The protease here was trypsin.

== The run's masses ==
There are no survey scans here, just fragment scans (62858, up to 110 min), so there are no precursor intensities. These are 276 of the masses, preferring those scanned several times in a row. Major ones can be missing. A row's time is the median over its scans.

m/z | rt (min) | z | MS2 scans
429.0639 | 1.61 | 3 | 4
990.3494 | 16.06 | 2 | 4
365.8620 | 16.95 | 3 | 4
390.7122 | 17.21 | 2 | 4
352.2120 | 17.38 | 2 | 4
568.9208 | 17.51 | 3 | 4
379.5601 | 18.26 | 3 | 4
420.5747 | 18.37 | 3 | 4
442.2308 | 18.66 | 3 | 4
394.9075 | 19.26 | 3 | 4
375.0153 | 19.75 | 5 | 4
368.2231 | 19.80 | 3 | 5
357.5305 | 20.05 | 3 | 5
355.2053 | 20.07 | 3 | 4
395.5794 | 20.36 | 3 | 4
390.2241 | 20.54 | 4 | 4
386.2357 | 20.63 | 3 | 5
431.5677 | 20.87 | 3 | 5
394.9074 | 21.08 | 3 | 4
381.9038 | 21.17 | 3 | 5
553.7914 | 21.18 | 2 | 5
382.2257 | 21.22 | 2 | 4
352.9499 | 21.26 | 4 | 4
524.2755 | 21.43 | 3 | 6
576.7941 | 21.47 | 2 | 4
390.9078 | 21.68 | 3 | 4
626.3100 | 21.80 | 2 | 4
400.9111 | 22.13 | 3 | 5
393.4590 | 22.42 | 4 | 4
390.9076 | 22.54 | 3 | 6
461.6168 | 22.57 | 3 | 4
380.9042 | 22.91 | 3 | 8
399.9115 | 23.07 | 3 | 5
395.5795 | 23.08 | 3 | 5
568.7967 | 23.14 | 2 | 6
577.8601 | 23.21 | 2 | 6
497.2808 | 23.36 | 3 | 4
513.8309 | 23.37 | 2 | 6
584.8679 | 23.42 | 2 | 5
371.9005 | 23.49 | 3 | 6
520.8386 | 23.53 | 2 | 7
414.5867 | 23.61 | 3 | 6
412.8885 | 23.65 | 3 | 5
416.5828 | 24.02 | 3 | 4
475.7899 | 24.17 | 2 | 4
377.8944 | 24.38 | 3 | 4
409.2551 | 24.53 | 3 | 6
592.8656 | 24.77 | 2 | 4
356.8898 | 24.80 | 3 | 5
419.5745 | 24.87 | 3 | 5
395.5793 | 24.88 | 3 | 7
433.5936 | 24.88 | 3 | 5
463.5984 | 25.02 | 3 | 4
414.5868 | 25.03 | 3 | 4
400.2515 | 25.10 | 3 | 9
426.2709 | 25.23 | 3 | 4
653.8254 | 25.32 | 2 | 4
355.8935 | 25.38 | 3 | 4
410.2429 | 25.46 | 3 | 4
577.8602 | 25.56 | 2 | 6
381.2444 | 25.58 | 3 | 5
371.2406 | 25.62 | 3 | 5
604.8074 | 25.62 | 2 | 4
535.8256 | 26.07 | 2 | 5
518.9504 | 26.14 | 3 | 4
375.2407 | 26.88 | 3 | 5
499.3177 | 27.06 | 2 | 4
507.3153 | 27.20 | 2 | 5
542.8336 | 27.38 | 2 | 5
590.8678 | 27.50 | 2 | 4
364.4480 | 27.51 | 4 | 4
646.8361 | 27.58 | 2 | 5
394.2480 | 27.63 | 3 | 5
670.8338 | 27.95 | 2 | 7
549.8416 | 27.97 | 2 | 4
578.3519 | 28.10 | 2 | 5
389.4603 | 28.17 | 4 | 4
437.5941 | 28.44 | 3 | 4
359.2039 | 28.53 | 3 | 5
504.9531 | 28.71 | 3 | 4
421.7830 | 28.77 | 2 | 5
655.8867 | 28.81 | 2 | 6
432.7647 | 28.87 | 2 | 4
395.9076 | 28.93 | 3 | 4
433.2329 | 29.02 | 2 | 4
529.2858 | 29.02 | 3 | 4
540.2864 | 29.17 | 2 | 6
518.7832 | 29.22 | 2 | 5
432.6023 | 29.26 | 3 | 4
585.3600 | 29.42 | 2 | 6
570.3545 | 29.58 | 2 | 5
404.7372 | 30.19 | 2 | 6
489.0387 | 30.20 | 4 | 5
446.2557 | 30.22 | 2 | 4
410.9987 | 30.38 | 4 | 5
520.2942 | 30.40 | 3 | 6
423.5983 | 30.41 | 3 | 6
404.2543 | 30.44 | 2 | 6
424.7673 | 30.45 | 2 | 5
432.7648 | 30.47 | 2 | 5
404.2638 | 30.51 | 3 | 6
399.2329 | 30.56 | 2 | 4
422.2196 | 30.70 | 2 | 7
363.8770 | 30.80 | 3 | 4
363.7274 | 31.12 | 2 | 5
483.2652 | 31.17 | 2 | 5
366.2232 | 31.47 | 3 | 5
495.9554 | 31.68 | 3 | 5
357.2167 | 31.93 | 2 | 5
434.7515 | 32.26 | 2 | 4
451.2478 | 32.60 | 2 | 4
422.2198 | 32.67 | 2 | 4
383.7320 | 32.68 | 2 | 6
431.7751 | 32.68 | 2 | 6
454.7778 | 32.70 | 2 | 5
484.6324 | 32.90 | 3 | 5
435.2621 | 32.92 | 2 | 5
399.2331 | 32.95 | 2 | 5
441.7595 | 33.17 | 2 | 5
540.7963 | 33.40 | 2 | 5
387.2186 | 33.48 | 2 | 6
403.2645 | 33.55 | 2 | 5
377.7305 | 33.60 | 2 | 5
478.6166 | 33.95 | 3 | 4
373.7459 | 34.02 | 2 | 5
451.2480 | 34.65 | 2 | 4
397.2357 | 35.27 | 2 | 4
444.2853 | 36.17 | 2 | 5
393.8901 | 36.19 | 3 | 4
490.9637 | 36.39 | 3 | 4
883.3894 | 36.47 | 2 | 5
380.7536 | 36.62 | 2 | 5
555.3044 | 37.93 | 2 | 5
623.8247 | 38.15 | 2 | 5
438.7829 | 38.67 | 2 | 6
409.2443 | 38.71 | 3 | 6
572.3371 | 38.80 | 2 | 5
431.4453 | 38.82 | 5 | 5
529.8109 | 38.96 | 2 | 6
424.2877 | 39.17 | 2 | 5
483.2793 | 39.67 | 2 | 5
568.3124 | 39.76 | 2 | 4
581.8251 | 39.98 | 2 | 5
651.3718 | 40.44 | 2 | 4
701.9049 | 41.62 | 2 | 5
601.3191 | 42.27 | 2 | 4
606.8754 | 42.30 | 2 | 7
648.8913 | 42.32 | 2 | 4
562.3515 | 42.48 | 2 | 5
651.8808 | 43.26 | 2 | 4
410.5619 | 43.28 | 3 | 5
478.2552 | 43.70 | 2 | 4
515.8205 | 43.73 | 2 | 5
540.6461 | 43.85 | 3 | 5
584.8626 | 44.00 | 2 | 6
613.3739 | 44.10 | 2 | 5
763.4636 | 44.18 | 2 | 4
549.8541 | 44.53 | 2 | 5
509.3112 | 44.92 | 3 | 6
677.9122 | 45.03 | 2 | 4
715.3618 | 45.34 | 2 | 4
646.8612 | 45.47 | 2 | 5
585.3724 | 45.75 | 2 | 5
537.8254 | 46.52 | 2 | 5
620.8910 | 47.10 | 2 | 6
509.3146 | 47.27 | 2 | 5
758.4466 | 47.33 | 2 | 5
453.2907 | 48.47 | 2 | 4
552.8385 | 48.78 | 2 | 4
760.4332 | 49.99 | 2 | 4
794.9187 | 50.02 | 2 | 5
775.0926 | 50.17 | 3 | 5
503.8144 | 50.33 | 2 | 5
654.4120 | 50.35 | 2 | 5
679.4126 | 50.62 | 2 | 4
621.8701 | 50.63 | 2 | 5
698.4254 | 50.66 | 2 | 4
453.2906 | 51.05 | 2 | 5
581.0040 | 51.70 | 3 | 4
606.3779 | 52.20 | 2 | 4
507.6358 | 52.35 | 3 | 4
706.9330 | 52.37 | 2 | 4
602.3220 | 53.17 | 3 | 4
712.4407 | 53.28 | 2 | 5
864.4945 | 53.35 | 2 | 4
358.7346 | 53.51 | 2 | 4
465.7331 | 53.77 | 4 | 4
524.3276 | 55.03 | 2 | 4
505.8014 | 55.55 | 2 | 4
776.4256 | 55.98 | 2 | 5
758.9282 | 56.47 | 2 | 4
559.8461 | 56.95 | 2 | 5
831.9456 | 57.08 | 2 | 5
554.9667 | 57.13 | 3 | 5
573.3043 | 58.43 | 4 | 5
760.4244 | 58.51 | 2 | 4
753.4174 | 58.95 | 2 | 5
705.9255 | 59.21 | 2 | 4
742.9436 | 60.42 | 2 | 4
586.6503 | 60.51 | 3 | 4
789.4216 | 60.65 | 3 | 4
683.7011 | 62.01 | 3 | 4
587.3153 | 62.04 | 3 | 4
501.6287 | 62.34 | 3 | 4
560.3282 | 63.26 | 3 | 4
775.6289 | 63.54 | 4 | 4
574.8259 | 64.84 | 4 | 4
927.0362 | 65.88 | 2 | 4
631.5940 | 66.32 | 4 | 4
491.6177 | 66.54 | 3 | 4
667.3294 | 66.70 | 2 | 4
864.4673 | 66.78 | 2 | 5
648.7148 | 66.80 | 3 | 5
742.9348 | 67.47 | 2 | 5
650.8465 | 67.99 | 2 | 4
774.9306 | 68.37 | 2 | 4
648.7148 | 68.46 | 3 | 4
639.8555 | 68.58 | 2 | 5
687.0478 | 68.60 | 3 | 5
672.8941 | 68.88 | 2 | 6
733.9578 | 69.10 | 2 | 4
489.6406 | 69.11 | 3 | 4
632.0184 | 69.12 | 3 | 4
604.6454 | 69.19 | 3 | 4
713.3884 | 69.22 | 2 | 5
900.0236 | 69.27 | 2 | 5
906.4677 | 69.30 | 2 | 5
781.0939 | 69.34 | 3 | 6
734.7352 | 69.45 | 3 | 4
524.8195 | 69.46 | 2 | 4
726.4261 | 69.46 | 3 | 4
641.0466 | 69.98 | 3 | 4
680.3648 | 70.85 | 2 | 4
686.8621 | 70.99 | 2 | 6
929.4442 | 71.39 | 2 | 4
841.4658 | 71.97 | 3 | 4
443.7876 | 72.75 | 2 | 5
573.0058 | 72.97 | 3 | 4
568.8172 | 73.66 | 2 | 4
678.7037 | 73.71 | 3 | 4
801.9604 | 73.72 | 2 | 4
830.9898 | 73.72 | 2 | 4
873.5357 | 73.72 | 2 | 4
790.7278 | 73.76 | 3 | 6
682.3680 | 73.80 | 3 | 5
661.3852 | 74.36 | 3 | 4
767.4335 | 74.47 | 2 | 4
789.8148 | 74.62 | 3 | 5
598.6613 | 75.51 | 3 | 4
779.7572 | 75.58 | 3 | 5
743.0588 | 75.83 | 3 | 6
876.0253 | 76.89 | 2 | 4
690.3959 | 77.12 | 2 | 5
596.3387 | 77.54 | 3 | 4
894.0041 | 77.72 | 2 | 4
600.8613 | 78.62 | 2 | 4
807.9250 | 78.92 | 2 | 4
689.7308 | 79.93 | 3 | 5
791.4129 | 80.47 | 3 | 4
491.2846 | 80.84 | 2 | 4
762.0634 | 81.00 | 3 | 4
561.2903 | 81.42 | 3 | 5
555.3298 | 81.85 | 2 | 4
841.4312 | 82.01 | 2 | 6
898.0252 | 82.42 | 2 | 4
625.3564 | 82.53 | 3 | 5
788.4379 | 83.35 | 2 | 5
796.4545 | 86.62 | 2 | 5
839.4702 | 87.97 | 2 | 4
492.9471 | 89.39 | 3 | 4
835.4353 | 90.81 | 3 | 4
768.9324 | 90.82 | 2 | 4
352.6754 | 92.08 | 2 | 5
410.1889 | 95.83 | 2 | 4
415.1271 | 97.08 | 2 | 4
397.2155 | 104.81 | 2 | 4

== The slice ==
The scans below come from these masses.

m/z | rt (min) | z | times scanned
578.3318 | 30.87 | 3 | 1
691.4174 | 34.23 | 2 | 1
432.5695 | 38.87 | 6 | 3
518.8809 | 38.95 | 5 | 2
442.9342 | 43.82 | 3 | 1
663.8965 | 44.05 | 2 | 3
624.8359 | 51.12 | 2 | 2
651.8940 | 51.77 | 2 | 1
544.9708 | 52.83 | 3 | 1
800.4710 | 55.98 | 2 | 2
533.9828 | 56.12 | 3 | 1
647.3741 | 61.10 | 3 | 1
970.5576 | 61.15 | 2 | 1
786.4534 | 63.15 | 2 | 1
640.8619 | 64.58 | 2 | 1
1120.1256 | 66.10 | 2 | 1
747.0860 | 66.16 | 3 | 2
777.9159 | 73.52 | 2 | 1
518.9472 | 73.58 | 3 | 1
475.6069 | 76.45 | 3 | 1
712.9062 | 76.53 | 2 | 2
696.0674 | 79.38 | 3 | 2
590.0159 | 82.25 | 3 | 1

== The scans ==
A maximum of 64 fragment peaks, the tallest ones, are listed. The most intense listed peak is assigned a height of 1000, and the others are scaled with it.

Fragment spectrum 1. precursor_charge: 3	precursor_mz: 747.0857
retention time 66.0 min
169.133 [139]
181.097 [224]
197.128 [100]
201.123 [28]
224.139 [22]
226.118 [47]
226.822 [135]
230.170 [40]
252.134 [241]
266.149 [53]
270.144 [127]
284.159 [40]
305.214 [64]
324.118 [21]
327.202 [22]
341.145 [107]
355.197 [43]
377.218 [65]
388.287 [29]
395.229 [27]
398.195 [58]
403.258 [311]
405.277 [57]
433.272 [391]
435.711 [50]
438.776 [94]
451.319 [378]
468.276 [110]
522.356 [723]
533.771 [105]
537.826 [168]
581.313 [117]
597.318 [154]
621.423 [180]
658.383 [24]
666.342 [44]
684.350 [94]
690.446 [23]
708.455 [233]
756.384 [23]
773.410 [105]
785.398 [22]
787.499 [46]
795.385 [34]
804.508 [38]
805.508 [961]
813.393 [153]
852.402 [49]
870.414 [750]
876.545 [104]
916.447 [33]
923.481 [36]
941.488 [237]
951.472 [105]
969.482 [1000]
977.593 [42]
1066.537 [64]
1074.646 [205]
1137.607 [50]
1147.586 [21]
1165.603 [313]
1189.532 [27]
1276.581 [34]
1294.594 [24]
Ions assigned:
y1 451.319
y2 522.356
y3 621.423
y4 708.455
y5 805.508
y5^2+ 403.258
y6 876.545
y6^2+ 438.776
y7 977.593
y8 1074.646
y8^2+ 537.826
b1 468.276
b2 597.318
b3 684.350
b4 813.393
b5 870.414
b6 969.482
b7 1066.537
b8 1165.603
y4-H2O 690.446
y5-H2O 787.499
b3-H2O 666.342
b4-H2O 795.385
b5-H2O 852.402
b6-H2O 951.472
b8-H2O 1147.586
a4 785.398
a6 941.488
a8 1137.607
internal VP-CO 169.133
internal VP 197.128
internal PTA-H2O 252.134
internal PSV-H2O 266.149
internal PTA 270.144
internal PSV 284.159
internal APSV 355.197
internal PVPT 395.229
tag ion 305.214
Sequence: (tmtpro)-YESEGVPVPTAPSVAK(tmtpro), secure

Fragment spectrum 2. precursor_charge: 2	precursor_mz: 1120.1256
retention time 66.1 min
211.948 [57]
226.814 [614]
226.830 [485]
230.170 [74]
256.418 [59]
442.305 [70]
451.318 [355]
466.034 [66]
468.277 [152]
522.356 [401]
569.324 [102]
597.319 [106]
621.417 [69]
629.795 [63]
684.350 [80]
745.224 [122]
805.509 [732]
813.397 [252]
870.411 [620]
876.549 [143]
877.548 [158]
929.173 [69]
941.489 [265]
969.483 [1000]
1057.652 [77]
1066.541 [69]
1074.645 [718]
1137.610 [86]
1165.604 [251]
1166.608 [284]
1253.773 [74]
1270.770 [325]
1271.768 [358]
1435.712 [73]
Same neutral mass as scan 1, at another charge and at about the same time. Recurring here: scan 1's b7, b8, y1, y2, y3, y5, y6 and y8.
Ions assigned:
y1 451.318
y2 522.356
y3 621.417
y5 805.509
y6 876.549
y8 1074.645
y10 1270.770
b1 468.277
b2 597.319
b3 684.350
b4 813.397
b5 870.411
b6 969.483
b7 1066.541
b8 1165.604
a2 569.324
a6 941.489
a8 1137.610
y6 isotope 877.548
b8 isotope 1166.608
y10 isotope 1271.768
Sequence: (tmtpro)-YESEGVPVPTAPSVAK(tmtpro), secure

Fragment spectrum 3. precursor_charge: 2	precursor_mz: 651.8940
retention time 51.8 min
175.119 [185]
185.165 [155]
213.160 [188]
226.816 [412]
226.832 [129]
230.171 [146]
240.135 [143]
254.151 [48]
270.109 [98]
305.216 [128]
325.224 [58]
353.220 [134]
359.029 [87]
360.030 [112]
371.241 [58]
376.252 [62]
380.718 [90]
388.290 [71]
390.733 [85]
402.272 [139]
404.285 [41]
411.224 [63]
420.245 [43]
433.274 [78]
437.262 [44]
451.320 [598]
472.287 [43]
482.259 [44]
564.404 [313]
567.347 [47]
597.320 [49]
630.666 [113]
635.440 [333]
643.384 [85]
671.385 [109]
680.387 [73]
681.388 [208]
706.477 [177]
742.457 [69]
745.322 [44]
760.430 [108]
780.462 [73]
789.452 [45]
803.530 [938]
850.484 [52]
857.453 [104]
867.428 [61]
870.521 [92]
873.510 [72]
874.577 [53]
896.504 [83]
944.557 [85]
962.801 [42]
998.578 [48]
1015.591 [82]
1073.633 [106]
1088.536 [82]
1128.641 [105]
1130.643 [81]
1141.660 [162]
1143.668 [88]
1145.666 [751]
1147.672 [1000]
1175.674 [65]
Ions assigned:
y1 175.119
y7 742.457
y8 870.521
b1 433.274
b4 760.430
b5 873.510
b6 944.557
b7 1015.591
b3-H2O 671.385
b7-NH3 998.578
precursor-NH3^2+ 643.384
tag ion 305.216
Sequence: (tmtpro)-QQQALAALR, probable

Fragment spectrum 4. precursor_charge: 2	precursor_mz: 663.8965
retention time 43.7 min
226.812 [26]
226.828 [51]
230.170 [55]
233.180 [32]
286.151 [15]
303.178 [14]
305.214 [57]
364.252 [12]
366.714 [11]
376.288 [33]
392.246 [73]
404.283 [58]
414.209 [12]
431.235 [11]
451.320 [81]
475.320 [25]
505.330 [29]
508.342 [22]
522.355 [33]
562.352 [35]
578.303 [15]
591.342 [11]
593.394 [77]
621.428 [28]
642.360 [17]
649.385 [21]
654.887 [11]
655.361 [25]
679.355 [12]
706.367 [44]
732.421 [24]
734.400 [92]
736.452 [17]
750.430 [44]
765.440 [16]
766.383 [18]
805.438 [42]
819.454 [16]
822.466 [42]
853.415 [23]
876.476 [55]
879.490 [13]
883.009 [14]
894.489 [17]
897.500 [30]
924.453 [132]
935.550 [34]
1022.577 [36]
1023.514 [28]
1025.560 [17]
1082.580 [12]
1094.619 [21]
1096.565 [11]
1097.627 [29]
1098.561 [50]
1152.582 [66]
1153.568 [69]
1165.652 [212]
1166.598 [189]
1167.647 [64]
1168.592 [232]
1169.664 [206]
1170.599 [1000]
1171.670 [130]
Ions assigned:
y1 451.320
y2 522.355
y3 593.394
y5 765.440
y6 822.466
y7 935.550
b1 392.246
b2 505.330
b3 562.352
b5 734.400
b6 805.438
b7 876.476
a1 364.252
precursor-H2O^2+ 654.887
tag ion 305.214
Sequence: (tmtpro)-SLGGDAAK(tmtpro), secure
Probably co-isolated: (tmtpro)-VASSTFQGAR (2+), giving y3 303.178, y4 431.235, b2 475.320, y5 578.303, b4 649.385, y6 679.355, b5 750.430, y7 766.383, y8 853.415, b6 897.500, y9 924.453, b7 1025.560, b8 1082.580

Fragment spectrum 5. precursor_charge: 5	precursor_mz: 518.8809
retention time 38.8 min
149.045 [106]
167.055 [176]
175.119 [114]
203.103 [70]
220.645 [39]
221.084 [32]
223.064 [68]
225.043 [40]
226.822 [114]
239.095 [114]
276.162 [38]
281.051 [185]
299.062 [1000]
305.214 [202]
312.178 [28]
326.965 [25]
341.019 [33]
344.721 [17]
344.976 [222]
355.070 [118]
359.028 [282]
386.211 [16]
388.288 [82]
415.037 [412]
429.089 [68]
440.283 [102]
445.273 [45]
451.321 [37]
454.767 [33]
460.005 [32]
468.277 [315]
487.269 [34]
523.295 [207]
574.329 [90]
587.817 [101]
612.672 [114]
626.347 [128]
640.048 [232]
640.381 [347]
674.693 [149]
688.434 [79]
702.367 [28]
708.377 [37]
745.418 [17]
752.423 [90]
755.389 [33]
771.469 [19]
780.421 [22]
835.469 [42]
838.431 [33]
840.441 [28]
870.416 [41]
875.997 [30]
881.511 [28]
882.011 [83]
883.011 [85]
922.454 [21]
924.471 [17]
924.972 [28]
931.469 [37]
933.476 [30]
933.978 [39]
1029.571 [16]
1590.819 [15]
Ions assigned:
y1 175.119
y2 312.178
y6 752.423
y7^2+ 454.767
y8^2+ 523.295
y9^2+ 587.817
y11^3+ 574.329
y12^3+ 612.672
y14^3+ 674.693
y15^3+ 708.377
b1 468.277
b3 626.347
b4 755.389
b5 870.416
a1 440.283
tag ion 305.214
Sequence: (tmtpro)-YTGEDNK(tmtpro)EHRPVMLHR, secure

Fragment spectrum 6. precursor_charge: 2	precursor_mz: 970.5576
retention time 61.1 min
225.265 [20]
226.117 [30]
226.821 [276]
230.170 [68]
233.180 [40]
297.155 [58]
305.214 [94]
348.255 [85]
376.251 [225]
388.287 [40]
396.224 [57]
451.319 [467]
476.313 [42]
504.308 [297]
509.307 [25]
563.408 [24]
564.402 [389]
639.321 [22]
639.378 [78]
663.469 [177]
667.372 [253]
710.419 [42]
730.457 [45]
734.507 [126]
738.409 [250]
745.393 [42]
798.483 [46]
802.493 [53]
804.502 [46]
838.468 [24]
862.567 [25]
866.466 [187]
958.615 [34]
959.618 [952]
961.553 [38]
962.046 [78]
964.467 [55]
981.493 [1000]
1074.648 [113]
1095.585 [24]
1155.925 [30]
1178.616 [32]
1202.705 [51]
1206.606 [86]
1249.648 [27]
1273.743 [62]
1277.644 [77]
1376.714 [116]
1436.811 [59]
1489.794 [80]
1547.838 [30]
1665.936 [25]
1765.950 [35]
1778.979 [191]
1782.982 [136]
Ions assigned:
y1 451.319
y2 564.402
y3 663.469
y4 734.507
y5 862.567
y6 959.618
y7 1074.648
y8 1202.705
y9 1273.743
y10 1436.811
b1 376.251
b2 504.308
b3 667.372
b4 738.409
b5 866.466
b6 981.493
b8 1206.606
b9 1277.644
b10 1376.714
b11 1489.794
y11-NH3 1547.838
b6-NH3 964.467
a1 348.255
a2 476.313
a3 639.378
a4 710.419
a5 838.468
a8 1178.616
a9 1249.648
precursor-H2O^2+ 961.553
precursor-NH3^2+ 962.046
internal PQ 226.117
internal PQA 297.155
internal PQAV 396.224
internal PQAVL 509.307
tag ion 305.214
Sequence: (tmtpro)-AQYAQDPQAVLK(tmtpro), secure

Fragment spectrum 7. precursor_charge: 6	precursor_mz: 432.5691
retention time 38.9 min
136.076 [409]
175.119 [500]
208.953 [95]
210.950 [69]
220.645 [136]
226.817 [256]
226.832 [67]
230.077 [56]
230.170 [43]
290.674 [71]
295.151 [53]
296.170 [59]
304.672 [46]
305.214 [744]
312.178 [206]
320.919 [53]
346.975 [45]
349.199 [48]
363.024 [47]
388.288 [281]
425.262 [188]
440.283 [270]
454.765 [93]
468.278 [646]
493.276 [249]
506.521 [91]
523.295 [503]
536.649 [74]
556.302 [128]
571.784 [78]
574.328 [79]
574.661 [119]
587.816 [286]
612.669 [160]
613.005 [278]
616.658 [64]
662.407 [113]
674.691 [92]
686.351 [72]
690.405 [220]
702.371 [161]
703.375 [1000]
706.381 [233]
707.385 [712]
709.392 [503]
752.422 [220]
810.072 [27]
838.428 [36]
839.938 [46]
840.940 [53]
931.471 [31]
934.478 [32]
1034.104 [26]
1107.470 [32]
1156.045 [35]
Same neutral mass as scan 5, at another charge and at about the same time. Shared peaks include scan 5's y2, y6, y7^2+, y8^2+, y9^2+, y11^3+, y12^3+ and y14^3+.
Ions assigned:
y1 175.119
y2 312.178
y3 425.262
y4 556.302
y6 752.422
y7^2+ 454.765
y8^2+ 523.295
y8^3+ 349.199
y9^2+ 587.816
y11^3+ 574.328
y12^3+ 612.669
y14^3+ 674.691
b1 468.278
y2-NH3 295.151
a1 440.283
Y immonium 136.076
tag ion 305.214
y11^3+ isotope 574.661
y12^3+ isotope 613.005
Sequence: (tmtpro)-YTGEDNK(tmtpro)EHRPVMLHR, secure

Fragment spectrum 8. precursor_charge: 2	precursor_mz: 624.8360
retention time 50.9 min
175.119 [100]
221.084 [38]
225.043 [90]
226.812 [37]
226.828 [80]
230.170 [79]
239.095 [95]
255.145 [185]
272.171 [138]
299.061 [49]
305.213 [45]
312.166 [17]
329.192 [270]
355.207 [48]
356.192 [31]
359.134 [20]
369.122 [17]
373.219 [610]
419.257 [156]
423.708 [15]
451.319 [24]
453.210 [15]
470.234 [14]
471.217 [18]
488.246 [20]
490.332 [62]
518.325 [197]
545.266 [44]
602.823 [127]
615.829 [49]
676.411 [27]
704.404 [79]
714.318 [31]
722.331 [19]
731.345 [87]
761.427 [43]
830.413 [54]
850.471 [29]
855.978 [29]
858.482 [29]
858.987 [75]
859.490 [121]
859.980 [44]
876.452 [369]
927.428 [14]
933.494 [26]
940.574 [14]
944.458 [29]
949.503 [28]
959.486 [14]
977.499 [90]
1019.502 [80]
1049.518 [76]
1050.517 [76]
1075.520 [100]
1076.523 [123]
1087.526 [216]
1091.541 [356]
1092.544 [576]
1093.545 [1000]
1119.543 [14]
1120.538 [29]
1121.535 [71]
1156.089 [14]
Ions assigned:
y1 175.119
y2 272.171
y3 373.219
y4 488.246
y5 545.266
y6 731.345
y7 830.413
b1 419.257
b2 518.325
b3 704.404
b4 761.427
b5 876.452
b6 977.499
y2-NH3 255.145
y3-H2O 355.207
y3-NH3 356.192
y4-H2O 470.234
y4-NH3 471.217
y6-NH3 714.318
b6-H2O 959.486
a2 490.332
a3 676.411
a6 949.503
precursor-H2O^2+ 615.829
internal WGD 359.134
tag ion 305.213
Sequence: (tmtpro)-NVWGDTPR, secure

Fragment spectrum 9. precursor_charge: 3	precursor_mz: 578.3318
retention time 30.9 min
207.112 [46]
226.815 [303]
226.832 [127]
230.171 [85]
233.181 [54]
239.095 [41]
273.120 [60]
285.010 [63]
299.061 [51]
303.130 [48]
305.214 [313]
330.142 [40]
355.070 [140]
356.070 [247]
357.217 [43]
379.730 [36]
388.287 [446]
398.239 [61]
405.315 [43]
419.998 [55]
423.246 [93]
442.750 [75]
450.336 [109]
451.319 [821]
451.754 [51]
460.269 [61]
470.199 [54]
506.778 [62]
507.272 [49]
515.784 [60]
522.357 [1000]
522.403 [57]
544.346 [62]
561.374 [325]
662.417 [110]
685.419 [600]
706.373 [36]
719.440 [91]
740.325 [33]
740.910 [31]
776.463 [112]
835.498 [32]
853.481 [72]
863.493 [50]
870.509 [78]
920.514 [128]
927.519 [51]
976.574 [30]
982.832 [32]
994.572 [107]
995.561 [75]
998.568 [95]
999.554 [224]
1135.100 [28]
Ions assigned:
y1 451.319
y2 522.357
y3 685.419
y5 870.509
b2 561.374
b3 662.417
b4 719.440
b5 776.463
b6 863.493
b7 920.514
y5-NH3 853.481
b2-NH3 544.346
b5-H2O^2+ 379.730
b6-H2O^2+ 423.246
b7-H2O^2+ 451.754
b8-H2O^2+ 515.784
a1 405.315
a6 835.498
internal SGQ 273.120
internal TGGS 303.130
internal GSGQ 330.142
tag ion 305.214
Sequence: K(tmtpro)QTGGSGQYAK(tmtpro), probable

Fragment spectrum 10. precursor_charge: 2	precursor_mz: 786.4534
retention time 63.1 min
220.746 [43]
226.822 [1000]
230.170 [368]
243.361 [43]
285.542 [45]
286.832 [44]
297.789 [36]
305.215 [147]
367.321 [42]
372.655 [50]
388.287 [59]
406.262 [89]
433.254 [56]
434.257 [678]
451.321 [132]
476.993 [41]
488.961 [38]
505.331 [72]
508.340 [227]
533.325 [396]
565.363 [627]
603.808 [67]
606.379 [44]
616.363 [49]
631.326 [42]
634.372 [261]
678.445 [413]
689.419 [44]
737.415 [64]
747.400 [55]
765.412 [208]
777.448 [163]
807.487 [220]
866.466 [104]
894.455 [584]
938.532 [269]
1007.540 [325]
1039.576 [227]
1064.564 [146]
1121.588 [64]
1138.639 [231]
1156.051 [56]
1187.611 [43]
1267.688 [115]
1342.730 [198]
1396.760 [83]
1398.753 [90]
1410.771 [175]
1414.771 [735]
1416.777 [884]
Ions assigned:
y1 451.321
y2 508.340
y3 565.363
y4 678.445
y5 807.487
y6 938.532
y7 1039.576
y8 1138.639
b1 434.257
b2 533.325
b3 634.372
b4 765.412
b5 894.455
b6 1007.540
b7 1064.564
b8 1121.588
b3-H2O 616.363
b4-H2O 747.400
a1 406.262
a2 505.331
a3 606.379
a4 737.415
a5 866.466
precursor-H2O^2+ 777.448
tag ion 305.215
Sequence: (tmtpro)-EVTMELGGK(tmtpro), secure

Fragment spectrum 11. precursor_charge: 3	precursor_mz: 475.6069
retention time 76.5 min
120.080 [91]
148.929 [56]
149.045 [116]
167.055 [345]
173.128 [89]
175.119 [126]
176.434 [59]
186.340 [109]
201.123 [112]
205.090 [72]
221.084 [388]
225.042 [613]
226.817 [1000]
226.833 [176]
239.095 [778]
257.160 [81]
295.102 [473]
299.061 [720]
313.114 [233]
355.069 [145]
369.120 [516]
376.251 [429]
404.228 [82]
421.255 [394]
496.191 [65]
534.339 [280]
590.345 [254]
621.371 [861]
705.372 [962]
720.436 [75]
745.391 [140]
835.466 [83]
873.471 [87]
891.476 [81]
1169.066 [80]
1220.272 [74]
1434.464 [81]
Ions assigned:
y1 175.119
y3 421.255
y4 534.339
y5 621.371
y6 720.436
y7 835.466
b1 376.251
b3 590.345
b4 705.372
b6 891.476
y2-NH3 257.160
y3-NH3 404.228
F immonium 120.080
Sequence: (tmtpro)-AVDDVSLFVR, secure

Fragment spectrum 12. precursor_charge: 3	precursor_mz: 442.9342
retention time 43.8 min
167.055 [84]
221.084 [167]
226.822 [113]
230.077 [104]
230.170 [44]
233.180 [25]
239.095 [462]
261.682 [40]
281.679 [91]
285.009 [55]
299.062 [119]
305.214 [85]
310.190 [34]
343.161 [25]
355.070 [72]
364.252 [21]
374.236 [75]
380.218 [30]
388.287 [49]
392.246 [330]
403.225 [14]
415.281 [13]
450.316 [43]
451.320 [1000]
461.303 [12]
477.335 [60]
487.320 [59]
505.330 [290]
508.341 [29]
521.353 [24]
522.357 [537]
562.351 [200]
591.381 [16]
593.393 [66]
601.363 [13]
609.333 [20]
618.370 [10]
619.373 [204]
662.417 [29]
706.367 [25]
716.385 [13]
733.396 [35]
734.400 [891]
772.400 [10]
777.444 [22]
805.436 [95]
The same neutral mass as scan 4, in a different charge state and at about the same time. Shared peaks include that scan's b1, b2, b3, b5, b6, y1, y2 and y3.
Ions assigned:
y1 451.320
y2 522.357
y2^2+ 261.682
y3 593.393
b1 392.246
b2 505.330
b3 562.351
b4 619.373
b5 734.400
b6 805.436
y6-NH3^2+ 403.225
b2-H2O 487.320
b4-H2O 601.363
b5-H2O 716.385
a1 364.252
a2 477.335
a4 591.381
a6 777.444
internal GGD 230.077
internal LGGD 343.161
tag ion 305.214
Sequence: (tmtpro)-SLGGDAAK(tmtpro), secure

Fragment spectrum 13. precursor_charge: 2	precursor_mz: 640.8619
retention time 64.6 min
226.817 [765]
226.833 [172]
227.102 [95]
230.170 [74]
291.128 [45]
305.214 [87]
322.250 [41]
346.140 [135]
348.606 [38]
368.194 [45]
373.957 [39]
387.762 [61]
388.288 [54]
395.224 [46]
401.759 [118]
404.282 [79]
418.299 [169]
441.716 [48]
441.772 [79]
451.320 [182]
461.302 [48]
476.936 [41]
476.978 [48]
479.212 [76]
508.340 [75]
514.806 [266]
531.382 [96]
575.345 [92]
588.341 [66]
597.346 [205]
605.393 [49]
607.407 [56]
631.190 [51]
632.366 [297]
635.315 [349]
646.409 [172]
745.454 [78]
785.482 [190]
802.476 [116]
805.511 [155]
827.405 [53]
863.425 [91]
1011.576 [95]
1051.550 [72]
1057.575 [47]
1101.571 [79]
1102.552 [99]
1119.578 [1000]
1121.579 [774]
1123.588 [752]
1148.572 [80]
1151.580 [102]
Ions assigned:
y4 479.212
y5 635.315
y7 863.425
b1 418.299
b2 531.382
b3 646.409
b4^2+ 401.759
b6^2+ 514.806
b7^2+ 588.341
b4-NH3 785.482
b5-NH3^2+ 441.772
b6-NH3 1011.576
tag ion 305.214
Sequence: (tmtpro)-ILDRPEFS, probable

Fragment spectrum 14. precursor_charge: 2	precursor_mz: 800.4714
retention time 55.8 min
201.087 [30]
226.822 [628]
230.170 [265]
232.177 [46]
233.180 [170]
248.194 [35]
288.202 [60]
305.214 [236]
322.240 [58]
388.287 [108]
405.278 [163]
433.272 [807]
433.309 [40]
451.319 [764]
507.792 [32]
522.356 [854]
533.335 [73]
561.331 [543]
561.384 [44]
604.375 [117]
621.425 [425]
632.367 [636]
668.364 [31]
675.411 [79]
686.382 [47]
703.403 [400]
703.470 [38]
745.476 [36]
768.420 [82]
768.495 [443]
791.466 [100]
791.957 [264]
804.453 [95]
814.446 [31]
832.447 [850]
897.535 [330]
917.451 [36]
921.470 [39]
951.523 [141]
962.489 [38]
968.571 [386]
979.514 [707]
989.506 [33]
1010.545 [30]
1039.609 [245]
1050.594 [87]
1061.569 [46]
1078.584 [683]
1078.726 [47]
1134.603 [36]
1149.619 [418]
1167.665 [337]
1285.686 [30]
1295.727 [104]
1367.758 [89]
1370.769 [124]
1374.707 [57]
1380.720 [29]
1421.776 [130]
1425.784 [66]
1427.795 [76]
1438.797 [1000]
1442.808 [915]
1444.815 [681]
Ions assigned:
y1 451.319
y2 522.356
y3 621.425
y4 768.495
y5 897.535
y6 968.571
y7 1039.609
y8 1167.665
b1 433.272
b2 561.331
b3 632.367
b4 703.403
b5 832.447
b6 979.514
b7 1078.584
b8 1149.619
y1-H2O 433.309
b4-NH3 686.382
b6-NH3 962.489
a1 405.278
a2 533.335
a3 604.375
a4 675.411
a5 804.453
a6 951.523
a7 1050.594
precursor-H2O^2+ 791.466
precursor-NH3^2+ 791.957
internal AE 201.087
tag ion 305.214
Sequence: (tmtpro)-QQAAEFVAK(tmtpro), secure

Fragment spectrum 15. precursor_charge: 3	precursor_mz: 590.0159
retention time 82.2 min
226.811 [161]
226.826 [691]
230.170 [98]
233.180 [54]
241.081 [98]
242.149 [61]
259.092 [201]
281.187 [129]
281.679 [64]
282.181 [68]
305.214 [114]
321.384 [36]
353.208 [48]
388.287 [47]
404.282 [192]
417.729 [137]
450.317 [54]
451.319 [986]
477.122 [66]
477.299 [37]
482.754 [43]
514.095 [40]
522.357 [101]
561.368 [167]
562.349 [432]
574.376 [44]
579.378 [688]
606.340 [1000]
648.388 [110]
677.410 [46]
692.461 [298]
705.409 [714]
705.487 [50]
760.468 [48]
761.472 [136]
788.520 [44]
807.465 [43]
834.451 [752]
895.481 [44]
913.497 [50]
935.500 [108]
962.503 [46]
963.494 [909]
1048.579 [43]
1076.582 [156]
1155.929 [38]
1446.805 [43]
Ions assigned:
y1 451.319
y2 579.378
y3 692.461
b1 404.282
b3 606.340
b4 705.409
b5 834.451
b6 963.494
b7 1076.582
y2-H2O 561.368
y2-NH3 562.349
y2-NH3^2+ 281.679
y4-NH3 788.520
a4 677.410
a6 935.500
a7 1048.579
internal EE-H2O 241.081
internal LQ 242.149
internal EE 259.092
tag ion 305.214
Sequence: (tmtpro)-VSDVEELLQK(tmtpro), secure

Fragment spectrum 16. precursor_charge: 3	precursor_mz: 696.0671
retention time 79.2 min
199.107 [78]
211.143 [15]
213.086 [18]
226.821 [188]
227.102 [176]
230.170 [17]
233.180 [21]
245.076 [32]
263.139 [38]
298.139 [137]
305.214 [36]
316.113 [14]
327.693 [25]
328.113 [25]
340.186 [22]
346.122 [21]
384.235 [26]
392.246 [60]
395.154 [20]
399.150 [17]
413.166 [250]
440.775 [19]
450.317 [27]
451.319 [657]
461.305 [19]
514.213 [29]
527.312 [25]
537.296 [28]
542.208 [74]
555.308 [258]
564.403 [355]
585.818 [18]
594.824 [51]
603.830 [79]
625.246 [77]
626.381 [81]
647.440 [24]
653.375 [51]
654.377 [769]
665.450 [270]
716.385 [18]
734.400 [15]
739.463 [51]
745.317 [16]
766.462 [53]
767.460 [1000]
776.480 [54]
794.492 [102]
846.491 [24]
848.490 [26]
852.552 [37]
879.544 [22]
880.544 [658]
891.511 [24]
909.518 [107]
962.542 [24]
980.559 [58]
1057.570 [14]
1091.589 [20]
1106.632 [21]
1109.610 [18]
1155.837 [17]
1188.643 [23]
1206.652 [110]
Ions assigned:
y1 451.319
y2 564.403
y3 665.450
y4 794.492
y5 909.518
y6 980.559
y8 1206.652
y8^2+ 603.830
b1 392.246
b2 555.308
b3 654.377
b4 767.460
b5 880.544
b7 1106.632
y3-H2O 647.440
y4-H2O 776.480
y5-H2O 891.511
y6-H2O 962.542
y7-H2O 1091.589
y8-H2O 1188.643
y8-H2O^2+ 594.824
b2-H2O 537.296
a2 527.312
a3 626.381
a4 739.463
a5 852.552
internal PE-CO 199.107
internal LP 211.143
internal PE 227.102
internal DE 245.076
internal YV 263.139
internal PEA 298.139
internal EAD 316.113
internal DET-H2O 328.113
internal LPE 340.186
internal DET 346.122
internal PEAD 413.166
internal PEADE 542.208
tag ion 305.214
Sequence: (tmtpro)-SYVILPEADETLK(tmtpro), secure

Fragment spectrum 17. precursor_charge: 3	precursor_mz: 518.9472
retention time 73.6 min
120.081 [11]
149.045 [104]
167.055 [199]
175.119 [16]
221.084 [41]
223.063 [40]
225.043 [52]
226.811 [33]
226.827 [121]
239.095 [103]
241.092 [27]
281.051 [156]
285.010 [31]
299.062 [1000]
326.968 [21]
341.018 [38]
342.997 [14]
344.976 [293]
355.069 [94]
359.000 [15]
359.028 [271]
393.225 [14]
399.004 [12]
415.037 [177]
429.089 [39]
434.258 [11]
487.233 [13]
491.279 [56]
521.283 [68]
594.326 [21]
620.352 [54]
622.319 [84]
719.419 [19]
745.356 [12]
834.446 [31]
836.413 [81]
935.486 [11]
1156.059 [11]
Ions assigned:
y1 175.119
y3 393.225
y4 521.283
y5 620.352
y6 719.419
y7 834.446
b1 434.258
b2 491.279
b3 622.319
b5 836.413
b6 935.486
a3 594.326
F immonium 120.081
Sequence: (tmtpro)-EGMVDVVQFAR, probable

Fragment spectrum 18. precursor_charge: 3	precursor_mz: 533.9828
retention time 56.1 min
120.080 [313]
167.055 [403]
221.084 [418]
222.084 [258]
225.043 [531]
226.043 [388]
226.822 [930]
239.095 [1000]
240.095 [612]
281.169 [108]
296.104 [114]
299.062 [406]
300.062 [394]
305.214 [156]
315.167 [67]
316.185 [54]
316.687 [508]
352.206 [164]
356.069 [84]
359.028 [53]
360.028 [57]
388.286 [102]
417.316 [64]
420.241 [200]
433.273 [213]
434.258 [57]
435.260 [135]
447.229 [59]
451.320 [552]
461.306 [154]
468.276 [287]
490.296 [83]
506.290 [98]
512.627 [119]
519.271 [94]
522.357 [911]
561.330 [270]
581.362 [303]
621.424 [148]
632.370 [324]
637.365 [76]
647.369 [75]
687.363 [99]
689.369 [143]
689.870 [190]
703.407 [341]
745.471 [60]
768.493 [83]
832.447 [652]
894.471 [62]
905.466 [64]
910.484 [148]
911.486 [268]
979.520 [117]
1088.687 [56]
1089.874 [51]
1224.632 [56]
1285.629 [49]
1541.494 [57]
Same neutral mass as scan 14, in a different charge state and at about the same time. The peaks in common include scan 14's b3, b4, b5, b6, y1, y2, y3 and y4.
Ions assigned:
y1 451.320
y2 522.357
y3 621.424
y4 768.493
b1 433.273
b2 561.330
b3 632.370
b4 703.407
b5 832.447
b6 979.520
F immonium 120.080
tag ion 305.214
Sequence: (tmtpro)-QQAAEFVAK(tmtpro), secure

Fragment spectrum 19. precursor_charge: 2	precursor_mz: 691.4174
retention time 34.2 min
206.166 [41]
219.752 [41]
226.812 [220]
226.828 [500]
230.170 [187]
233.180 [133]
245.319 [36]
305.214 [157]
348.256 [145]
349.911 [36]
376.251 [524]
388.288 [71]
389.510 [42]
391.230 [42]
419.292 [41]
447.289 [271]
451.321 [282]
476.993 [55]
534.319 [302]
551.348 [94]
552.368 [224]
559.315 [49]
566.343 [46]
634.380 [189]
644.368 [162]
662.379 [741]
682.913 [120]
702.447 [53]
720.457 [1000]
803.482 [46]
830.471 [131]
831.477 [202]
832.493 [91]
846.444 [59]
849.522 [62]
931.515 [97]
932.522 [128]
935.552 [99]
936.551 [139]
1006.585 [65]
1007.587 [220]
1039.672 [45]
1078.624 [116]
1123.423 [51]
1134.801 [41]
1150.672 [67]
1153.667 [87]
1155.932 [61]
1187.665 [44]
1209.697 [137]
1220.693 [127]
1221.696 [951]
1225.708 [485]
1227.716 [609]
Ions assigned:
y1 451.321
y2 552.368
y4 720.457
y6 935.552
y7 1006.585
b1 376.251
b2 447.289
b3 534.319
b4 662.379
b6 830.471
b7 931.515
y4-H2O 702.447
b4-H2O 644.368
a1 348.256
a2 419.292
a4 634.380
tag ion 305.214
Sequence: (tmtpro)-AASQPATK(tmtpro), secure

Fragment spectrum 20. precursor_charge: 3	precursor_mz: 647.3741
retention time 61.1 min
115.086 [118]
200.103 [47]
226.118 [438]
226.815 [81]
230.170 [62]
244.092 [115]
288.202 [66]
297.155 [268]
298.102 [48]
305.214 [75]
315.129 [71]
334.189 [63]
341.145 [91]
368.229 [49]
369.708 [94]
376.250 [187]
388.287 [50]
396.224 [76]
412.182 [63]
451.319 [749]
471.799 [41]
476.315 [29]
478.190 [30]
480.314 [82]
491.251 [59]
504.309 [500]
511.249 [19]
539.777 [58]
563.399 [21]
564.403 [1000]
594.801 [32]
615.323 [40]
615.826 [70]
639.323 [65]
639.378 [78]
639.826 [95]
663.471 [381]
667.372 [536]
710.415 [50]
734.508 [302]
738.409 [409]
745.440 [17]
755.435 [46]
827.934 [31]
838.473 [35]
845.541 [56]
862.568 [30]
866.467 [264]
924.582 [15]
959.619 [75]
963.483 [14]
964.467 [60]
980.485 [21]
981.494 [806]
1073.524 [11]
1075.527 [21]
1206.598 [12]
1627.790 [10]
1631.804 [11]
The same neutral mass as scan 6, at another charge and at about the same time. Shared peaks include that scan's b6, b8, y1, y2, y3, y4, y5 and y6.
Ions assigned:
y1 451.319
y2 564.403
y3 663.471
y4 734.508
y5 862.568
y6 959.619
y6^2+ 480.314
b1 376.250
b2 504.309
b3 667.372
b4 738.409
b5 866.467
b6 981.494
b8 1206.598
y5-NH3 845.541
y6-NH3^2+ 471.799
b6-H2O 963.483
b6-NH3 964.467
a2 476.315
a3 639.378
a4 710.415
a5 838.473
internal AQ 200.103
internal PQ 226.118
internal QD 244.092
internal PQA 297.155
internal AQD 315.129
internal QDP 341.145
internal PQAV 396.224
internal AQDP 412.182
internal YAQD 478.190
tag ion 305.214
Sequence: (tmtpro)-AQYAQDPQAVLK(tmtpro), secure

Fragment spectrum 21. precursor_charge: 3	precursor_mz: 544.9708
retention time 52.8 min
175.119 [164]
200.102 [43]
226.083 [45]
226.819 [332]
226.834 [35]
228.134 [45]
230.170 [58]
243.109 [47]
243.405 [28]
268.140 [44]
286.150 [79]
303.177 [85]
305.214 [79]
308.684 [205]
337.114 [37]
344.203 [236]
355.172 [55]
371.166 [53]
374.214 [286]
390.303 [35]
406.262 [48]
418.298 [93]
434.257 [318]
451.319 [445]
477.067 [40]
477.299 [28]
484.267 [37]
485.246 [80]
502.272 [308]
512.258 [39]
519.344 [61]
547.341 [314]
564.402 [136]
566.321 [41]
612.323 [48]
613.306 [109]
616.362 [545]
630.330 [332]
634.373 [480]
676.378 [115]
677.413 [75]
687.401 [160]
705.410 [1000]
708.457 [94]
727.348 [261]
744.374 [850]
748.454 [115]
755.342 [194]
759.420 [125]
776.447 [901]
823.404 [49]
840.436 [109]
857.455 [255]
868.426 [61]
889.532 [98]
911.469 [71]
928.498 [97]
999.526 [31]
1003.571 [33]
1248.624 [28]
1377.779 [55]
Ions assigned:
y1 175.119
y2 303.177
y3 374.214
y4 502.272
y5 630.330
y6 744.374
y7 857.455
y8 928.498
y9 999.526
b1 434.257
b2 547.341
b3 634.373
b4 705.410
b5 776.447
b6 889.532
b7 1003.571
y2-NH3 286.150
y4-NH3 485.246
y5-NH3 613.306
y6-NH3 727.348
y7-NH3 840.436
y8-NH3 911.469
b3-H2O 616.362
b4-H2O 687.401
a1 406.262
a2 519.344
a4 677.413
a5 748.454
internal QA 200.102
internal LN 228.134
internal NQ 243.109
internal NQQ 371.166
tag ion 305.214
Sequence: (tmtpro)-ELSAALNQQAQR, secure

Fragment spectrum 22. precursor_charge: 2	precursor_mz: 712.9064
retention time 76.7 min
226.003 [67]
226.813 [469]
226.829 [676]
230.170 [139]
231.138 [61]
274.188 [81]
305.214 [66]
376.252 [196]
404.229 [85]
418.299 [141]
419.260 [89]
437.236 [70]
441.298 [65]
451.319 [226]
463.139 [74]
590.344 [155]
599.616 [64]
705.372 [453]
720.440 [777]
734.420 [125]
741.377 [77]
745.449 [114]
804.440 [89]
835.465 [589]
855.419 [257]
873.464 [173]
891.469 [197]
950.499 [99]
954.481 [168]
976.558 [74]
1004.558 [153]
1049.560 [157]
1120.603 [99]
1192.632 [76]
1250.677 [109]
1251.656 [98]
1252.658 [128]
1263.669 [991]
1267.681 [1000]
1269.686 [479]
Same neutral mass as scan 11, at another charge and at about the same time. Recurring here: scan 11's b1, b3, b4, b6, y6 and y7.
Ions assigned:
y2 274.188
y6 720.440
y7 835.465
y8 950.499
y9 1049.560
b1 376.252
b3 590.344
b4 705.372
b5 804.440
b6 891.469
b7 1004.558
b9 1250.677
y3-NH3 404.229
b6-H2O 873.464
a7 976.558
tag ion 305.214
Sequence: (tmtpro)-AVDDVSLFVR, secure

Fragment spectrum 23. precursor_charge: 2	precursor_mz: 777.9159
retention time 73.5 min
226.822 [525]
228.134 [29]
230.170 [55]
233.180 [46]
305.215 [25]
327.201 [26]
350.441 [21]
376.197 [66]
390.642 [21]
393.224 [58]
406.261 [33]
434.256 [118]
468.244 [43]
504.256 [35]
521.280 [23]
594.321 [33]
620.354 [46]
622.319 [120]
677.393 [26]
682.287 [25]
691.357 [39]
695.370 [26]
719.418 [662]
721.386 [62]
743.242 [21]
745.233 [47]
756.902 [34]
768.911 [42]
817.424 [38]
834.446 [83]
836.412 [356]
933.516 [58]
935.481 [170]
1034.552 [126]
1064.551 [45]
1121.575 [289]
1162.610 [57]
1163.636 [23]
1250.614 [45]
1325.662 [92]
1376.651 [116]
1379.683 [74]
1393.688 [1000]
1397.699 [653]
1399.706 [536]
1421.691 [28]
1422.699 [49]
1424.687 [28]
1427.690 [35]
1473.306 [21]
The same neutral mass as scan 17, at another charge and at about the same time. Shared peaks include that scan's b3, b5, b6, y3, y4, y5, y6 and y7.
Ions assigned:
y3 393.224
y4 521.280
y5 620.354
y6 719.418
y7 834.446
y8 933.516
y9 1064.551
y10 1121.575
b1 434.256
b3 622.319
b4 721.386
b5 836.412
b6 935.481
b7 1034.552
b8 1162.610
y3-NH3 376.197
y4-NH3 504.256
y7-NH3 817.424
a1 406.261
a3 594.321
precursor-H2O^2+ 768.911
internal VQ 228.134
internal VVQ 327.201
tag ion 305.215
Sequence: (tmtpro)-EGMVDVVQFAR, secure

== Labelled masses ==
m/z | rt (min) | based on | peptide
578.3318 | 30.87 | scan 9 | K(tmtpro)QTGGSGQYAK(tmtpro)
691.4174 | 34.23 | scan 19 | (tmtpro)-AASQPATK(tmtpro)
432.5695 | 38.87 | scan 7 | (tmtpro)-YTGEDNK(tmtpro)EHRPVMLHR
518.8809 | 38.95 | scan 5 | (tmtpro)-YTGEDNK(tmtpro)EHRPVMLHR
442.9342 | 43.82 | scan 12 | (tmtpro)-SLGGDAAK(tmtpro)
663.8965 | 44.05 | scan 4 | (tmtpro)-SLGGDAAK(tmtpro)
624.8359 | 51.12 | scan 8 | (tmtpro)-NVWGDTPR
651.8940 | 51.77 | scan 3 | (tmtpro)-QQQALAALR
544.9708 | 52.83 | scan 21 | (tmtpro)-ELSAALNQQAQR
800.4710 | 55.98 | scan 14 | (tmtpro)-QQAAEFVAK(tmtpro)
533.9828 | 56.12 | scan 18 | (tmtpro)-QQAAEFVAK(tmtpro)
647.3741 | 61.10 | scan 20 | (tmtpro)-AQYAQDPQAVLK(tmtpro)
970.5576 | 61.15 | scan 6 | (tmtpro)-AQYAQDPQAVLK(tmtpro)
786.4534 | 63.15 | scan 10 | (tmtpro)-EVTMELGGK(tmtpro)
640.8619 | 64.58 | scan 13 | (tmtpro)-ILDRPEFS
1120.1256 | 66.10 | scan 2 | (tmtpro)-YESEGVPVPTAPSVAK(tmtpro)
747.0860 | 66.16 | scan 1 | (tmtpro)-YESEGVPVPTAPSVAK(tmtpro)
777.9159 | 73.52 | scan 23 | (tmtpro)-EGMVDVVQFAR
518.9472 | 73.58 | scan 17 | (tmtpro)-EGMVDVVQFAR
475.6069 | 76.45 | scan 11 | (tmtpro)-AVDDVSLFVR
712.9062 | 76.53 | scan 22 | (tmtpro)-AVDDVSLFVR
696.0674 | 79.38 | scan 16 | (tmtpro)-SYVILPEADETLK(tmtpro)
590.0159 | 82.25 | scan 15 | (tmtpro)-VSDVEELLQK(tmtpro)